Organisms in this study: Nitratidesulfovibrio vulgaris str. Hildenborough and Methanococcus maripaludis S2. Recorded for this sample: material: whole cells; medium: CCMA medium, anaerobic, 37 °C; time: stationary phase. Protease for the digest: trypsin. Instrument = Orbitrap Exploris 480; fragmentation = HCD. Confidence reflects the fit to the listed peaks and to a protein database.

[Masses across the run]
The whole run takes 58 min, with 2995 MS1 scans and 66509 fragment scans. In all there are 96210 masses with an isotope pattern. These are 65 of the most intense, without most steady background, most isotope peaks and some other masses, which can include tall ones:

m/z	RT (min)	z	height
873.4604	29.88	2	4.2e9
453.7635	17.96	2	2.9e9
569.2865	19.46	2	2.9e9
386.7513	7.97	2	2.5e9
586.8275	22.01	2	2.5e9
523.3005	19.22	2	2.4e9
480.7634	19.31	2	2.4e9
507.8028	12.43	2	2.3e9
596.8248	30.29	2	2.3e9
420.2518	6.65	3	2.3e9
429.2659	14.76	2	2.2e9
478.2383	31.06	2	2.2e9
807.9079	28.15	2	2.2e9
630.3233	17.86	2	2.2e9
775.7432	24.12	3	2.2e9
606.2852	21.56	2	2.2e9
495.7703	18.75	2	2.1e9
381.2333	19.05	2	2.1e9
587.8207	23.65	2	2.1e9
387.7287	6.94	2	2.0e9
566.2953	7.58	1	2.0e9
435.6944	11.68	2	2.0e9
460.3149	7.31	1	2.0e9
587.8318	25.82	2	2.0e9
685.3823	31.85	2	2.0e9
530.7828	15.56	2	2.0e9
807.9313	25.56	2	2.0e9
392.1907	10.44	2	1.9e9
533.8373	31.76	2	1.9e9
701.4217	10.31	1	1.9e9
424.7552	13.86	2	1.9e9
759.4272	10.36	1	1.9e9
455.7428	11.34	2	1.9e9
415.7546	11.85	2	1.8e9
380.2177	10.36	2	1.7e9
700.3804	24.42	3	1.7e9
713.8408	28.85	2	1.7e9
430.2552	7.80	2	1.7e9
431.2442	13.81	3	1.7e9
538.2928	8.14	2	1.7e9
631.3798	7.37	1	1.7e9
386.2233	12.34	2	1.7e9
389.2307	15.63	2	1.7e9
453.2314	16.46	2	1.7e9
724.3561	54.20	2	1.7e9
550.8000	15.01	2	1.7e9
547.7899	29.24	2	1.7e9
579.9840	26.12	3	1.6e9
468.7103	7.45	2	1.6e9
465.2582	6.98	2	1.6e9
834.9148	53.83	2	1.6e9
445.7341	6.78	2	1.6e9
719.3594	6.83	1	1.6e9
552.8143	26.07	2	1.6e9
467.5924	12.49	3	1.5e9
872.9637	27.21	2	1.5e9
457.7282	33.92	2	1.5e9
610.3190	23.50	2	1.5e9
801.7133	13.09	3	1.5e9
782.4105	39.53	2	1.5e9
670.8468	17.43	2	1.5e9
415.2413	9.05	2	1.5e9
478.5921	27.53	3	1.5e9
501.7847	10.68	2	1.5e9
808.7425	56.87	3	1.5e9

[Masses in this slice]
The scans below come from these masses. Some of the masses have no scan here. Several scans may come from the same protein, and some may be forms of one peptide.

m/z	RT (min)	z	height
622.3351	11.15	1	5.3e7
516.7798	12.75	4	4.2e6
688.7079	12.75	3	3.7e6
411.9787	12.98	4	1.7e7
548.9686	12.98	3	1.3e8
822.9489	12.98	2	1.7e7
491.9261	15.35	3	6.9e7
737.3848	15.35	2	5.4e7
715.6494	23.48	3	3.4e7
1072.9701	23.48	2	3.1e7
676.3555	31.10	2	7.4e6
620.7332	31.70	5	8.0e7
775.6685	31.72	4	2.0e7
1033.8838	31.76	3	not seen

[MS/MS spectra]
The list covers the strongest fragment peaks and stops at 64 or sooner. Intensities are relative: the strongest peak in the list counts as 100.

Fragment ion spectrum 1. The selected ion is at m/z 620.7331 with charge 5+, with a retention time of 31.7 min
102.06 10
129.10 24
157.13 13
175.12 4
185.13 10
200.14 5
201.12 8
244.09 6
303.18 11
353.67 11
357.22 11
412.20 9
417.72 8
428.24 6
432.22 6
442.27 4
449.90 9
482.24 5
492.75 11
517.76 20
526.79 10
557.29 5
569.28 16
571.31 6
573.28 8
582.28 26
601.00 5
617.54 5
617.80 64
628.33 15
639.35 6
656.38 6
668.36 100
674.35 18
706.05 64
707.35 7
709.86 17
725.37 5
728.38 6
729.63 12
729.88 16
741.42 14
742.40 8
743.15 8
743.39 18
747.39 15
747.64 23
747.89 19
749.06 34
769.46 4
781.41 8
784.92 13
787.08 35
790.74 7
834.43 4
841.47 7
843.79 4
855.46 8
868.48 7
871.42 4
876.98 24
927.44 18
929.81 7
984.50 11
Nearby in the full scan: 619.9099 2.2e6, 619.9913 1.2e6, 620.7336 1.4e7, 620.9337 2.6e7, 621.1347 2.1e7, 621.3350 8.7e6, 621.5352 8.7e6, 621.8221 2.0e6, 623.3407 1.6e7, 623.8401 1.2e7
Assigned peaks: 175.12 is y1 +R | 303.18 is y2 +Q | 432.22 is y3 +E | 569.28 is y4 +H | 353.67 is y5^2 +H | 834.43 is y6 +K | 417.72 is y6^2 | 482.24 is y7^2 +E | 517.76 is y8^2 +A | 582.28 is y9^2 +E | 617.80 is y10^2 +A | 412.20 is y10^3 | 674.35 is y11^2 +I | 449.90 is y11^3 | 709.86 is y12^2 +A | 601.00 is y15^3 +RLL | 639.35 is y16^3 +D | 668.36 is y17^3 +S | 706.05 is y18^3 +I | 749.06 is y19^3 +E | 787.08 is y20^3 +N | 843.79 is y22^3 +GL | 929.81 is y24^3 +EE | 185.13 is b2 +IA | 442.27 is b4 +KE | 571.31 is b5 +E | 628.33 is b6 +G | 741.42 is b7 +L | 855.46 is b8 +N | 428.24 is b8^2 | 984.50 is b9 +E | 492.75 is b9^2 | 728.38 is b13^2 | 784.92 is b14^2 +L | 841.47 is b15^2 +L | 876.98 is b16^2 +A | 573.28 is y9-18^2 | 868.48 is b16-17^2 | 157.13 is a2 | 200.14 is AK internal | 201.12 is IS internal | 244.09 is NE internal | 102.06 is imm. E
Interpretation: IAKEEGLNEISDRLLAIAEAEKHHEQR
Est. probability: 99%
Source protein: Rubrerythrin (MMP0633, Q6LZJ4, Methanococcus maripaludis)

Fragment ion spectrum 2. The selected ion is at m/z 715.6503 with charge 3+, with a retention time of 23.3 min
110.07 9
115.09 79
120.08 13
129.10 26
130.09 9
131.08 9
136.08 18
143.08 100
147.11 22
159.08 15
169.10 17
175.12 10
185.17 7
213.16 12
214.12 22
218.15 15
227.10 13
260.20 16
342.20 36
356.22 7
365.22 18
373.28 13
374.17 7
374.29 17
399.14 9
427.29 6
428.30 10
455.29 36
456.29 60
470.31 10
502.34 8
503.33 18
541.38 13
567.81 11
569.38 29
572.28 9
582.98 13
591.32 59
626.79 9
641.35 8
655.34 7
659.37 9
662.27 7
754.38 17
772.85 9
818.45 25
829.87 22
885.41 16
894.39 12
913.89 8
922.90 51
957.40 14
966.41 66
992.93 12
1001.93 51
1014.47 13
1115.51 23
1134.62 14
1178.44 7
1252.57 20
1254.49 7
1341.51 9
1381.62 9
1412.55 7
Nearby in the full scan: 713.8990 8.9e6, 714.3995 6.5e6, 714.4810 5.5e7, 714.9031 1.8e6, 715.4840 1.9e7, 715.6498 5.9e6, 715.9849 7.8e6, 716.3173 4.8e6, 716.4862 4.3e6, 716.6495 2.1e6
Assigned peaks: 147.11 is y1 +K | 218.15 is y2 +A | 365.22 is y3 +F | 591.32 is y5 +PE | 754.38 is y6 +Y | 1014.47 is y8 +EM | 1115.51 is y9 +T | 1252.57 is y10 +H | 626.79 is y10^2 | 1381.62 is y11 +E | 772.85 is y12^2 +Y | 829.87 is y13^2 +N | 894.39 is y14^2 +E | 922.90 is y15^2 +G | 966.41 is y16^2 +S | 1001.93 is y17^2 +A | 143.08 is b2 +AA | 214.12 is b3 +A | 129.10 is y1-18 | 130.09 is y1-17 | 913.89 is y15-18^2 | 957.40 is y16-18^2 | 992.93 is y17-18^2 | 115.09 is a2 | 131.08 is AS-28 internal | 159.08 is AS internal | 227.10 is PE internal | 374.17 is PEF internal | 110.07 is imm. H | 120.08 is imm. F | 136.08 is imm. Y
Interpretation: AAASGENYEHTEMYPEFAK
Est. probability: 99%
Source protein: Rubrerythrin (MMP0633, Q6LZJ4, Methanococcus maripaludis)

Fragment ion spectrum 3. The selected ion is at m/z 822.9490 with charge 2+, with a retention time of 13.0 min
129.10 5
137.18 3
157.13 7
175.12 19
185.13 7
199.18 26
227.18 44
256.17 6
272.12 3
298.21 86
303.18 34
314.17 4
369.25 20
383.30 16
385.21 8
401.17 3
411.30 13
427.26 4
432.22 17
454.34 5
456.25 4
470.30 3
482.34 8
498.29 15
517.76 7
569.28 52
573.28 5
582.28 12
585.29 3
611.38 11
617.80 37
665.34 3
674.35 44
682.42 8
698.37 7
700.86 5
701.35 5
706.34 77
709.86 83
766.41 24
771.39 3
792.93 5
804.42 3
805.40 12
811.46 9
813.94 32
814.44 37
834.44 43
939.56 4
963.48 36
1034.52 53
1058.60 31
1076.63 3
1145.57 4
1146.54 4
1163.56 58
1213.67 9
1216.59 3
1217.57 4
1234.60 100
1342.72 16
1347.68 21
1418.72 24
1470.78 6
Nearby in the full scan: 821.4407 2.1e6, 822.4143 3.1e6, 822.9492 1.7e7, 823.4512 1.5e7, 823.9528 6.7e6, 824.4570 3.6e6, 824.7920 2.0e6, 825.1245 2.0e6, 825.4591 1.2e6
Compared with scan 1, the neutral mass is about 1454.75 Da lighter. The peaks in common include that scan's y3, y4, y6, y8^2, y9^2, y10^2, y11^2 and y12^2.
Assigned peaks: 175.12 is y1 +R | 303.18 is y2 +Q | 432.22 is y3 +E | 569.28 is y4 +H | 706.34 is y5 +H | 834.44 is y6 +K | 963.48 is y7 +E | 1034.52 is y8 +A | 517.76 is y8^2 | 1163.56 is y9 +E | 582.28 is y9^2 | 1234.60 is y10 +A | 617.80 is y10^2 | 1347.68 is y11 +I | 674.35 is y11^2 | 1418.72 is y12 +A | 709.86 is y12^2 | 766.41 is y13^2 +L | 227.18 is b2 +LL | 298.21 is b3 +A | 411.30 is b4 +I | 482.34 is b5 +A | 611.38 is b6 +E | 682.42 is b7 +A | 811.46 is b8 +E | 939.56 is b9 +K | 1213.67 is b11 +HH | 1342.72 is b12 +E | 1470.78 is b13 +Q | 573.28 is y9-18^2 | 1216.59 is y10-18 | 1217.57 is y10-17 | 665.34 is y11-18^2 | 700.86 is y12-18^2 | 701.35 is y12-17^2 | 1058.60 is b10-18 | 199.18 is a2 | 383.30 is a4 | 454.34 is a5 | 813.94 is prec-18^2 | 814.44 is prec-17^2 | 157.13 is LA-28 internal | 185.13 is LA internal | 256.17 is AIA internal | 272.12 is AEA internal | 314.17 is IAE internal | 369.25 is LAIA internal | 385.21 is AIAE internal | 401.17 is AEAE internal
Interpretation: LLAIAEAEKHHEQR
Est. probability: 99%
Source protein: Rubrerythrin (MMP0633, Q6LZJ4, Methanococcus maripaludis)

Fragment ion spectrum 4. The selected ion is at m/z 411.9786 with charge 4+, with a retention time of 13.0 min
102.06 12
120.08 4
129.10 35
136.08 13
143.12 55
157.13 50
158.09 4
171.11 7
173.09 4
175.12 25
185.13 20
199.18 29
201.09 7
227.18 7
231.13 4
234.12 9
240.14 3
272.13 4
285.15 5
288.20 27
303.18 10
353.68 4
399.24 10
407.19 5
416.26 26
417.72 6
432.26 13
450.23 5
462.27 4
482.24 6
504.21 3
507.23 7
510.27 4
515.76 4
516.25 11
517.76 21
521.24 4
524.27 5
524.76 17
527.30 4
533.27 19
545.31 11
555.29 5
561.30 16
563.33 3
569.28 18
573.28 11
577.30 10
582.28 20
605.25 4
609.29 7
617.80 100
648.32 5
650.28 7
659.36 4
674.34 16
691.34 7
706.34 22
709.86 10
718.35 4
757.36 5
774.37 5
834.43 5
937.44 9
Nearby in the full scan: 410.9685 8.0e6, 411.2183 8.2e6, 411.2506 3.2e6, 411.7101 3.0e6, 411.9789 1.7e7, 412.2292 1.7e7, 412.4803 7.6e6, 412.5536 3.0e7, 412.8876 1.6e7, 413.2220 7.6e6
Same neutral mass as scan 3, in a different charge state and at about the same time. Shared peaks include that scan's y4, y5, y6, y8^2, y9^2, y10^2, y11^2 and y12^2.
Assigned peaks: 175.12 is y1 +R | 303.18 is y2 +Q | 569.28 is y4 +HE | 285.15 is y4^2 | 706.34 is y5 +H | 353.68 is y5^2 | 834.43 is y6 +K | 417.72 is y6^2 | 482.24 is y7^2 +E | 517.76 is y8^2 +A | 582.28 is y9^2 +E | 617.80 is y10^2 +A | 674.34 is y11^2 +I | 709.86 is y12^2 +A | 227.18 is b2 +LL | 158.09 is y1-17 | 573.28 is y9-18^2 | 609.29 is y10-17^2 | 199.18 is a2 | 272.13 is AEA internal | 102.06 is imm. E
Interpretation: LLAIAEAEKHHEQR
Est. probability: 99%
Source protein: Rubrerythrin (MMP0633, Q6LZJ4, Methanococcus maripaludis)
Another precursor seems to contribute: GIKYDNEQIR, 3+, precursor 412.55. Ions: 171.11 is b2 | 288.20 is y2 | 416.26 is y3 | 462.27 is b4 | 545.31 is y4 | 577.30 is b5 | 691.34 is b6 | 774.37 is y6 | 937.44 is y7

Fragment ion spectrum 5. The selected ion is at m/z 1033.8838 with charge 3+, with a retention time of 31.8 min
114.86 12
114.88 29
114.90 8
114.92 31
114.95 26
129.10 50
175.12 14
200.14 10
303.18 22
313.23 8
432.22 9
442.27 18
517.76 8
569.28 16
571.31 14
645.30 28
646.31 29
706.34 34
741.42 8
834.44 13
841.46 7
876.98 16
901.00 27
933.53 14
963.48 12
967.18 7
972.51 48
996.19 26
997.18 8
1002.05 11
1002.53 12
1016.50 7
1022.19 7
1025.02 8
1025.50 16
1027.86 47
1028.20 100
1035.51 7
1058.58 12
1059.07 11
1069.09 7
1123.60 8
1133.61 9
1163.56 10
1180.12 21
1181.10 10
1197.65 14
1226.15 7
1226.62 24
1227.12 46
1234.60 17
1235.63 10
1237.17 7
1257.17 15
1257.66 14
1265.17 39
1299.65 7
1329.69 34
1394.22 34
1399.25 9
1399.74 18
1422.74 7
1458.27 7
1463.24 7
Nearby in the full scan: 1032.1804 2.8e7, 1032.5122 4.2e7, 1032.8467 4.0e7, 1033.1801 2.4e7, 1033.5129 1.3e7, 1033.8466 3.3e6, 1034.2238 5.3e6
The same neutral mass as scan 1, at another charge and at about the same time. Shared peaks include that scan's b15^2, b16^2, y1, y2, y3, y4, y6 and y8^2.
Assigned peaks: 175.12 is y1 +R | 303.18 is y2 +Q | 432.22 is y3 +E | 569.28 is y4 +H | 706.34 is y5 +H | 834.44 is y6 +K | 963.48 is y7 +E | 517.76 is y8^2 +A | 1163.56 is y9 +E | 1234.60 is y10 +A | 901.00 is y15^2 | 1002.05 is y17^2 +SD | 1058.58 is y18^2 +I | 1180.12 is y20^2 +NE | 1265.17 is y22^2 +GL | 1329.69 is y23^2 +E | 1394.22 is y24^2 +E | 1458.27 is y25^2 +K | 972.51 is y25^3 | 996.19 is y26^3 +A | 313.23 is b3 +IAK | 442.27 is b4 +E | 571.31 is b5 +E | 741.42 is b7 +GL | 1299.65 is b12 | 841.46 is b15^2 +RLL | 876.98 is b16^2 +A | 933.53 is b17^2 +I | 1069.09 is b20^2 +AEA | 1133.61 is b21^2 +E | 1197.65 is b22^2 +K | 1399.25 is b25^2 +HHE | 1016.50 is y8-18 | 1257.17 is b23-18^2 | 1257.66 is b23-17^2 | 1028.20 is prec-17^3 | 200.14 is AK internal | 1399.74 is b25^2 M+1
Interpretation: IAKEEGLNEISDRLLAIAEAEKHHEQR
Est. probability: 99%
Source protein: Rubrerythrin (MMP0633, Q6LZJ4, Methanococcus maripaludis)

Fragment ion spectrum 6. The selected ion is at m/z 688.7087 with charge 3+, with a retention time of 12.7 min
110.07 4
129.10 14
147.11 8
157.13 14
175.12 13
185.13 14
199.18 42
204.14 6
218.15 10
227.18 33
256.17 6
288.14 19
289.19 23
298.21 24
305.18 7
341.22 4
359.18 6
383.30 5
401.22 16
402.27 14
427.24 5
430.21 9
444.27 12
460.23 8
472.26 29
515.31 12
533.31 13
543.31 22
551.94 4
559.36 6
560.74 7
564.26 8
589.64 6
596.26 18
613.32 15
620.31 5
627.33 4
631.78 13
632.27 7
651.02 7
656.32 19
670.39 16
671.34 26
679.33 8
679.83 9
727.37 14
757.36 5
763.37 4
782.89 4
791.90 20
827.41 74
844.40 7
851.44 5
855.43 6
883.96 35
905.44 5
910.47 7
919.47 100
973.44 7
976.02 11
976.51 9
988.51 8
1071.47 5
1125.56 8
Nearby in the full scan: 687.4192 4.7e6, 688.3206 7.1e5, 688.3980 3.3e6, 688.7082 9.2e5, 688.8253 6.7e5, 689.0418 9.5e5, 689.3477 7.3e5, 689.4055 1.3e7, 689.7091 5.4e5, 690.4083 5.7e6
Relative to scan 4, the neutral mass is about 419.22 Da heavier. Recurring here: scan 4's b2. Moved by the same mass, divided by the ion's charge: scan 4's y4 to 988.51 (y7 here), y5 to 1125.56 (y8 here), y6^2 to 627.33 (y9^2 here), y8^2 to 727.37 (y11^2 here), y9^2 to 791.90 (y12^2 here).
Assigned peaks: 147.11 is y1 +K | 851.44 is y6 | 988.51 is y7 +H | 1125.56 is y8 +H | 627.33 is y9^2 +K | 727.37 is y11^2 +AE | 791.90 is y12^2 +E | 827.41 is y13^2 +A | 883.96 is y14^2 +I | 589.64 is y14^3 | 919.47 is y15^2 +A | 613.32 is y15^3 | 976.02 is y16^2 +L | 651.02 is y16^3 | 227.18 is b2 +LL | 298.21 is b3 +A | 129.10 is y1-18 | 782.89 is y12-18^2 | 910.47 is y15-18^2 | 199.18 is a2 | 157.13 is LA-28 internal | 185.13 is LA internal | 256.17 is AIA internal | 110.07 is imm. H
Interpretation: LLAIAEAEKHHEQRYQK
Est. probability: 99%
Source protein: Rubrerythrin (MMP0633, Q6LZJ4, Methanococcus maripaludis)

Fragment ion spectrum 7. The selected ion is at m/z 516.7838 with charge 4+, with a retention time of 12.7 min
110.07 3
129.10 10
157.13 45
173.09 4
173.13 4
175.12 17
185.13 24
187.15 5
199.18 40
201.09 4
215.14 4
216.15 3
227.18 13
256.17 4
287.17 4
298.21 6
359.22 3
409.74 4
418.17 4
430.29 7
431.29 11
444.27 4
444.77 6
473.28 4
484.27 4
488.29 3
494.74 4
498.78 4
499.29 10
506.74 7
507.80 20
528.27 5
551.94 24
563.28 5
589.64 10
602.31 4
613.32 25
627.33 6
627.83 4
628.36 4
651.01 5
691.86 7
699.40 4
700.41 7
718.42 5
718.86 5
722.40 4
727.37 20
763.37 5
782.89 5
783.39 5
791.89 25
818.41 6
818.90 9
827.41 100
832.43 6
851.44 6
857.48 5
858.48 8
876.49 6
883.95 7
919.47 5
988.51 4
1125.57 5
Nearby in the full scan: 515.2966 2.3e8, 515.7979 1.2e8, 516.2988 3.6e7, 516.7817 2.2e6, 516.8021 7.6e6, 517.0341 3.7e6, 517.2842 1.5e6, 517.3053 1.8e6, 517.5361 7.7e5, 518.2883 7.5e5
Same neutral mass as scan 6, at another charge and at about the same time. Recurring here: that scan's y11^2, y12^2, y13^2, y14^2, y14^3, y15^2, y15^3 and y16^3.
Assigned peaks: 722.40 is y5 | 851.44 is y6 +E | 988.51 is y7 +H | 1125.57 is y8 +H | 563.28 is y8^2 | 627.33 is y9^2 +K | 691.86 is y10^2 +E | 727.37 is y11^2 +A | 791.89 is y12^2 +E | 528.27 is y12^3 | 827.41 is y13^2 +A | 551.94 is y13^3 | 883.95 is y14^2 +I | 589.64 is y14^3 | 919.47 is y15^2 +A | 613.32 is y15^3 | 651.01 is y16^3 +L | 227.18 is b2 +LL | 298.21 is b3 +A | 129.10 is y1-18 | 718.86 is y11-17^2 | 782.89 is y12-18^2 | 783.39 is y12-17^2 | 818.41 is y13-18^2 | 818.90 is y13-17^2 | 199.18 is a2 | 157.13 is LA-28 internal | 173.09 is AE-28 internal | 185.13 is LA internal | 201.09 is AE internal | 256.17 is AIA internal | 110.07 is imm. H
Interpretation: LLAIAEAEKHHEQRYQK
Est. probability: 99%
Source protein: Rubrerythrin (MMP0633, Q6LZJ4, Methanococcus maripaludis)

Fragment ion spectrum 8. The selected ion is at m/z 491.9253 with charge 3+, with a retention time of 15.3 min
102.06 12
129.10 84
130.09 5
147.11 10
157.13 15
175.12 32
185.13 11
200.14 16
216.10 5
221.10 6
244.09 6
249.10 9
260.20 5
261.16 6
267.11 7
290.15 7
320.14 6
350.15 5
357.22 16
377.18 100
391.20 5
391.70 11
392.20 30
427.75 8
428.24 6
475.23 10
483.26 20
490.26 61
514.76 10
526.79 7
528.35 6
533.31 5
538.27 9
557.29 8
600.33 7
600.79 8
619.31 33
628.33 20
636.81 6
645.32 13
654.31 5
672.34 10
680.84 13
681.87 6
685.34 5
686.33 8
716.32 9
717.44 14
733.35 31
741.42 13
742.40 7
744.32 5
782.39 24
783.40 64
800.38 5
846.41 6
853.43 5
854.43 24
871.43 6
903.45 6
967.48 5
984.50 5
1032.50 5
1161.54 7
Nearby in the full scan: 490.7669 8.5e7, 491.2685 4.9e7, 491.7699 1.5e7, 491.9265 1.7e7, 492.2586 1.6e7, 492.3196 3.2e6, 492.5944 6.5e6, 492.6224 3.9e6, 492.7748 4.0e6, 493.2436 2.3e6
Compared with scan 1, the neutral mass is about 1625.88 Da lighter. Recurring here: that scan's b2, b6, b7, b9 and y1.
Assigned peaks: 175.12 is y1 +R | 290.15 is y2 +D | 377.18 is y3 +S | 490.26 is y4 +I | 619.31 is y5 +E | 733.35 is y6 +N | 903.45 is y8 +GL | 1032.50 is y9 +E | 1161.54 is y10 +E | 645.32 is y11^2 +K | 680.84 is y12^2 +A | 185.13 is b2 +IA | 628.33 is b6 | 741.42 is b7 +L | 984.50 is b9 +NE | 716.32 is y6-17 | 636.81 is y11-17^2 | 967.48 is b9-17 | 157.13 is a2 | 600.33 is a6 | 200.14 is AK internal | 216.10 is NE-28 internal | 244.09 is NE internal | 102.06 is imm. E
Interpretation: IAKEEGLNEISDR
Est. probability: 99%
Source protein: Rubrerythrin (MMP0633, Q6LZJ4, Methanococcus maripaludis)

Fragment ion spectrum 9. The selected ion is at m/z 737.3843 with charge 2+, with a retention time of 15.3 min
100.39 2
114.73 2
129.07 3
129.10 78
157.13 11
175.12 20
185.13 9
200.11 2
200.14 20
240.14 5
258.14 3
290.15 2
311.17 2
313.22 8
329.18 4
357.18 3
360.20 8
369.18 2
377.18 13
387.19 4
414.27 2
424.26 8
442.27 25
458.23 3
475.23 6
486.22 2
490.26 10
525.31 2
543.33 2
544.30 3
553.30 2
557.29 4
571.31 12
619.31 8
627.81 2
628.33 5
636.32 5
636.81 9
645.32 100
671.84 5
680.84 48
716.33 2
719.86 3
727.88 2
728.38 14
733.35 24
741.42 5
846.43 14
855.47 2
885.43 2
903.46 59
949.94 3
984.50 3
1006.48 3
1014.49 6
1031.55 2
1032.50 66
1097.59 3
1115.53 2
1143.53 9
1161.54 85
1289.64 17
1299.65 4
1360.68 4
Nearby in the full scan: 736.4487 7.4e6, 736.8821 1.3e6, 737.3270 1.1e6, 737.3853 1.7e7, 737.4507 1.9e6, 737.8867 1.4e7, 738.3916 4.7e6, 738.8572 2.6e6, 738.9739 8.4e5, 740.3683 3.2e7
Same neutral mass as scan 8, in a different charge state and at about the same time. The peaks in common include scan 8's y4, y5, y6, y8, y9, y10, y11^2 and y12^2.
Assigned peaks: 175.12 is y1 +R | 290.15 is y2 +D | 377.18 is y3 +S | 490.26 is y4 +I | 619.31 is y5 +E | 733.35 is y6 +N | 846.43 is y7 +L | 903.46 is y8 +G | 1032.50 is y9 +E | 1161.54 is y10 +E | 1289.64 is y11 +K | 645.32 is y11^2 | 1360.68 is y12 +A | 680.84 is y12^2 | 185.13 is b2 +IA | 313.22 is b3 +K | 442.27 is b4 +E | 571.31 is b5 +E | 628.33 is b6 +G | 741.42 is b7 +L | 984.50 is b9 +NE | 1097.59 is b10 +I | 1299.65 is b12 +SD | 716.33 is y6-17 | 1014.49 is y9-18 | 1143.53 is y10-18 | 636.32 is y11-18^2 | 636.81 is y11-17^2 | 671.84 is y12-18^2 | 424.26 is b4-18 | 553.30 is b5-18 | 157.13 is a2 | 414.27 is a4 | 728.38 is prec-18^2 | 200.14 is AK internal | 240.14 is KE-18 internal | 258.14 is KE internal | 311.17 is AKE-18 internal | 329.18 is AKE internal | 357.18 is LNE internal | 369.18 is KEE-18 internal | 387.19 is KEE internal | 458.23 is AKEE internal
Interpretation: IAKEEGLNEISDR
Est. probability: 99%
Source protein: Rubrerythrin (MMP0633, Q6LZJ4, Methanococcus maripaludis)

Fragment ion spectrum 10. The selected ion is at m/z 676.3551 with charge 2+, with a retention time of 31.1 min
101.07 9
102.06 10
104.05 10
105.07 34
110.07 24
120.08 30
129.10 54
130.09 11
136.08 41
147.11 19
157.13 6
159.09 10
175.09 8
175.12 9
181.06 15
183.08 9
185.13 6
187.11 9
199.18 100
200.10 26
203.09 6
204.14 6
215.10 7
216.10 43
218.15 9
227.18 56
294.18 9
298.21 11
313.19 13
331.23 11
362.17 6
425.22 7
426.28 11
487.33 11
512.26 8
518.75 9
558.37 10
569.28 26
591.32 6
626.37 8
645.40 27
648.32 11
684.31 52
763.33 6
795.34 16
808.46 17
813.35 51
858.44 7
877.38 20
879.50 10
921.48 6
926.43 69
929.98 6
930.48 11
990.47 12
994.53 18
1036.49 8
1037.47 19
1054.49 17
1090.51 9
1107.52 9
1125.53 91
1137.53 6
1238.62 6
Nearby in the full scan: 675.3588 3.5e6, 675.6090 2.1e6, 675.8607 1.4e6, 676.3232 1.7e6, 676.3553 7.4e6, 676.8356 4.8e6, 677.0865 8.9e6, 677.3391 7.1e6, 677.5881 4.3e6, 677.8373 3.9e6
Assigned peaks: 147.11 is y1 +K | 294.18 is y2 +F | 425.22 is y3 +M | 512.26 is y4 +S | 569.28 is y5 +G | 684.31 is y6 +N(+0.98) | 813.35 is y7 +E | 926.43 is y8 +L | 1054.49 is y9 +Q | 1125.53 is y10 +A | 1238.62 is y11 +I | 227.18 is b2 +LI | 298.21 is b3 +A | 426.28 is b4 +Q | 129.10 is y1-18 | 130.09 is y1-17 | 795.34 is y7-18 | 1036.49 is y9-18 | 1037.47 is y9-17 | 518.75 is y9-18^2 | 1107.52 is y10-18 | 199.18 is a2 | 157.13 is IA-28 internal | 185.13 is IA internal | 200.10 is AQ internal | 313.19 is IAQ internal | 101.07 is imm. Q | 102.06 is imm. E | 104.05 is imm. M | 120.08 is imm. F
Interpretation: LIAQLEN(+0.98)GSMFK
Est. probability: 99%
Source protein: Rubrerythrin (MMP0633, Q6LZJ4, Methanococcus maripaludis)

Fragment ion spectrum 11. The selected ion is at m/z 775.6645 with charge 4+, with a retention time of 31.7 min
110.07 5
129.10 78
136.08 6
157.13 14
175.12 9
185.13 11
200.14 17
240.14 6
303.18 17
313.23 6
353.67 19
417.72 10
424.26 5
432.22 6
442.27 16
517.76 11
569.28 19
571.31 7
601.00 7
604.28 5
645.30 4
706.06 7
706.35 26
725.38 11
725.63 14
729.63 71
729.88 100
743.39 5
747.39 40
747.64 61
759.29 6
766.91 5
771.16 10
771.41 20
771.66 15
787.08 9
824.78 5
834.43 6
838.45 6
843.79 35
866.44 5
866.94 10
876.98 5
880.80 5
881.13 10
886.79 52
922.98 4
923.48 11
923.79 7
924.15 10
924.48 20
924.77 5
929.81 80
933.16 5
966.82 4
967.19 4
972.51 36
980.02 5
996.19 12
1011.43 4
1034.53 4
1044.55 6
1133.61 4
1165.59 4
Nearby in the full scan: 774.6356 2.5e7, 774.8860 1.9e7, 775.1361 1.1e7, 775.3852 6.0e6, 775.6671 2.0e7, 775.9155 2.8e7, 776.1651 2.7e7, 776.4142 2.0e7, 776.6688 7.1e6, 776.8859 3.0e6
The same neutral mass as scan 1, in a different charge state and at about the same time. The peaks in common include scan 1's y6, y6^2, y8^2, y15^3, y18^3, y20^3, y22^3 and y24^3.
Assigned peaks: 175.12 is y1 +R | 303.18 is y2 +Q | 432.22 is y3 +E | 569.28 is y4 +H | 706.35 is y5 +H | 353.67 is y5^2 | 834.43 is y6 +K | 417.72 is y6^2 | 1034.53 is y8 +AE | 517.76 is y8^2 | 601.00 is y15^3 | 706.06 is y18^3 +ISD | 787.08 is y20^3 +NE | 824.78 is y21^3 +L | 843.79 is y22^3 +G | 886.79 is y23^3 +E | 929.81 is y24^3 +E | 972.51 is y25^3 +K | 729.63 is y25^4 | 996.19 is y26^3 +A | 747.39 is y26^4 | 185.13 is b2 +IA | 313.23 is b3 +K | 442.27 is b4 +E | 571.31 is b5 +E | 876.98 is b16^2 | 1133.61 is b21^2 | 933.16 is b25^3 | 424.26 is b4-18 | 157.13 is a2 | 771.16 is prec-18^4 | 771.41 is prec-17^4 | 200.14 is AK internal | 110.07 is imm. H | 729.88 is y25^4 M+1 | 747.64 is y26^4 M+1 | 771.66 is prec-17^4 M+1
Interpretation: IAKEEGLNEISDRLLAIAEAEKHHEQR
Est. probability: 99%
Source protein: Rubrerythrin (MMP0633, Q6LZJ4, Methanococcus maripaludis)

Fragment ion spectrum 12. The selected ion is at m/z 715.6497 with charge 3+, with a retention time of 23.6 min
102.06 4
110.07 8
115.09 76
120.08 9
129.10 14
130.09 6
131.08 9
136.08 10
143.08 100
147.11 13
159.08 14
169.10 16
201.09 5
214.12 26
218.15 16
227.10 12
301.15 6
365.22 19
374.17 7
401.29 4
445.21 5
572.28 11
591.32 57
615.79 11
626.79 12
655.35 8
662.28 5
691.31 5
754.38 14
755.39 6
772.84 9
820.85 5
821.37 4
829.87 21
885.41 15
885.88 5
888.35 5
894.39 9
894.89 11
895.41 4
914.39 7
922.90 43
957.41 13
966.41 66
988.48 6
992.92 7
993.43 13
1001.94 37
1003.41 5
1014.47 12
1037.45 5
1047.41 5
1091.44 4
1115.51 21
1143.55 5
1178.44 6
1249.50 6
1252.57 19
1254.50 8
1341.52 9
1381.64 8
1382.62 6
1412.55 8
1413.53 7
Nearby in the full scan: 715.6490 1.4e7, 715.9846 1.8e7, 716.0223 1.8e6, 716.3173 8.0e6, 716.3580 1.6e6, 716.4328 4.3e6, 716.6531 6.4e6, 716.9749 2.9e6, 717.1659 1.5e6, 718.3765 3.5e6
Same precursor as scan 2 and at about the same time. Recurring here: scan 2's y10, y10^2, y12^2, y13^2, y14^2, y15^2, y16^2 and y17^2.
Assigned peaks: 147.11 is y1 +K | 218.15 is y2 +A | 365.22 is y3 +F | 591.32 is y5 +PE | 754.38 is y6 +Y | 885.41 is y7 +M | 1014.47 is y8 +E | 1115.51 is y9 +T | 1252.57 is y10 +H | 626.79 is y10^2 | 691.31 is y11^2 +E | 772.84 is y12^2 +Y | 829.87 is y13^2 +N | 894.39 is y14^2 +E | 922.90 is y15^2 +G | 966.41 is y16^2 +S | 1001.94 is y17^2 +A | 1037.45 is y18^2 +A | 143.08 is b2 +AA | 214.12 is b3 +A | 301.15 is b4 +S | 129.10 is y1-18 | 130.09 is y1-17 | 820.85 is y13-18^2 | 885.88 is y14-17^2 | 914.39 is y15-17^2 | 957.41 is y16-18^2 | 992.92 is y17-18^2 | 115.09 is a2 | 131.08 is AS-28 internal | 159.08 is AS internal | 227.10 is PE internal | 374.17 is PEF internal | 445.21 is PEFA internal | 102.06 is imm. E | 110.07 is imm. H | 120.08 is imm. F | 136.08 is imm. Y | 993.43 is y17-18^2 M+1
Interpretation: AAASGENYEHTEMYPEFAK
Est. probability: 99%
Source protein: Rubrerythrin (MMP0633, Q6LZJ4, Methanococcus maripaludis)

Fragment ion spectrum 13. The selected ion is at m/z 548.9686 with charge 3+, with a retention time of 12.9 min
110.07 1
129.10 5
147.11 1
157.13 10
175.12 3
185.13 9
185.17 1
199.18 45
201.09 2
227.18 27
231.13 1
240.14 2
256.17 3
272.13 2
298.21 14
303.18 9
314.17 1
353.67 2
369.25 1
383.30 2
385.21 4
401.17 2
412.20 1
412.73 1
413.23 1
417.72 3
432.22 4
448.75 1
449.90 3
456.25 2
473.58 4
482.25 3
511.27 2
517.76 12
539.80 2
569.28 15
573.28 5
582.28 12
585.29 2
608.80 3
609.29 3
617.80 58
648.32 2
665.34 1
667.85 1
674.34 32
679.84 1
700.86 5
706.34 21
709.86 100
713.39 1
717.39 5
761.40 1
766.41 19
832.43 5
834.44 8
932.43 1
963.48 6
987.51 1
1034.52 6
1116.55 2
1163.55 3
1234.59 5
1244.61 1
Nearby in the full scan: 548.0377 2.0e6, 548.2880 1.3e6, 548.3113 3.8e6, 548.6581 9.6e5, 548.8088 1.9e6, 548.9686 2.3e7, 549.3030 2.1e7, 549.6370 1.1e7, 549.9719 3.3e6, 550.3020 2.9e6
The same neutral mass as scan 3, in a different charge state and at about the same time. Recurring here: scan 3's y8^2, y9, y9^2, y10, y10^2, y11^2, y12^2 and y13^2.
Assigned peaks: 175.12 is y1 +R | 303.18 is y2 +Q | 432.22 is y3 +E | 569.28 is y4 +H | 706.34 is y5 +H | 353.67 is y5^2 | 834.44 is y6 +K | 417.72 is y6^2 | 963.48 is y7 +E | 482.25 is y7^2 | 1034.52 is y8 +A | 517.76 is y8^2 | 1163.55 is y9 +E | 582.28 is y9^2 | 1234.59 is y10 +A | 617.80 is y10^2 | 674.34 is y11^2 +I | 449.90 is y11^3 | 709.86 is y12^2 +A | 473.58 is y12^3 | 766.41 is y13^2 +L | 511.27 is y13^3 | 227.18 is b2 +LL | 298.21 is b3 +A | 573.28 is y9-18^2 | 608.80 is y10-18^2 | 609.29 is y10-17^2 | 665.34 is y11-18^2 | 700.86 is y12-18^2 | 199.18 is a2 | 157.13 is LA-28 internal | 185.13 is LA internal | 201.09 is AE internal | 256.17 is AIA internal | 272.13 is AEA internal | 314.17 is IAE internal | 369.25 is LAIA internal | 385.21 is AIAE internal | 401.17 is AEAE internal | 110.07 is imm. H
Interpretation: LLAIAEAEKHHEQR
Est. probability: 99%
Source protein: Rubrerythrin (MMP0633, Q6LZJ4, Methanococcus maripaludis)

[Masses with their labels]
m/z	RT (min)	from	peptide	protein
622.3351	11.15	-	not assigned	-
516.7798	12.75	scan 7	LLAIAEAEKHHEQRYQK	Rubrerythrin (Q6LZJ4)
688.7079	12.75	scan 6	LLAIAEAEKHHEQRYQK	Rubrerythrin (Q6LZJ4)
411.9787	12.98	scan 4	LLAIAEAEKHHEQR	Rubrerythrin (Q6LZJ4)
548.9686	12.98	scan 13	LLAIAEAEKHHEQR	Rubrerythrin (Q6LZJ4)
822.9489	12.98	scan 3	LLAIAEAEKHHEQR	Rubrerythrin (Q6LZJ4)
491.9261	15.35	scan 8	IAKEEGLNEISDR	Rubrerythrin (Q6LZJ4)
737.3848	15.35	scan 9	IAKEEGLNEISDR	Rubrerythrin (Q6LZJ4)
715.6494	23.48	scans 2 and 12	AAASGENYEHTEMYPEFAK	Rubrerythrin (Q6LZJ4)
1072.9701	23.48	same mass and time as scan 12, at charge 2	AAASGENYEHTEMYPEFAK	Rubrerythrin (Q6LZJ4)
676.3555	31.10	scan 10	LIAQLEN(+0.98)GSMFK	Rubrerythrin (Q6LZJ4)
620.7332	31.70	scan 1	IAKEEGLNEISDRLLAIAEAEKHHEQR	Rubrerythrin (Q6LZJ4)
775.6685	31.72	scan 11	IAKEEGLNEISDRLLAIAEAEKHHEQR	Rubrerythrin (Q6LZJ4)
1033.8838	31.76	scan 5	IAKEEGLNEISDRLLAIAEAEKHHEQR	Rubrerythrin (Q6LZJ4)

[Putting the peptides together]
- Scans 1, 2, 3, 4, 5, 6, 7, 8, 9, 10, 11, 12 and 13: 6 peptides of Rubrerythrin (MMP0633, Q6LZJ4, Methanococcus maripaludis). These scans cover residues 91-151 of its 193 residues.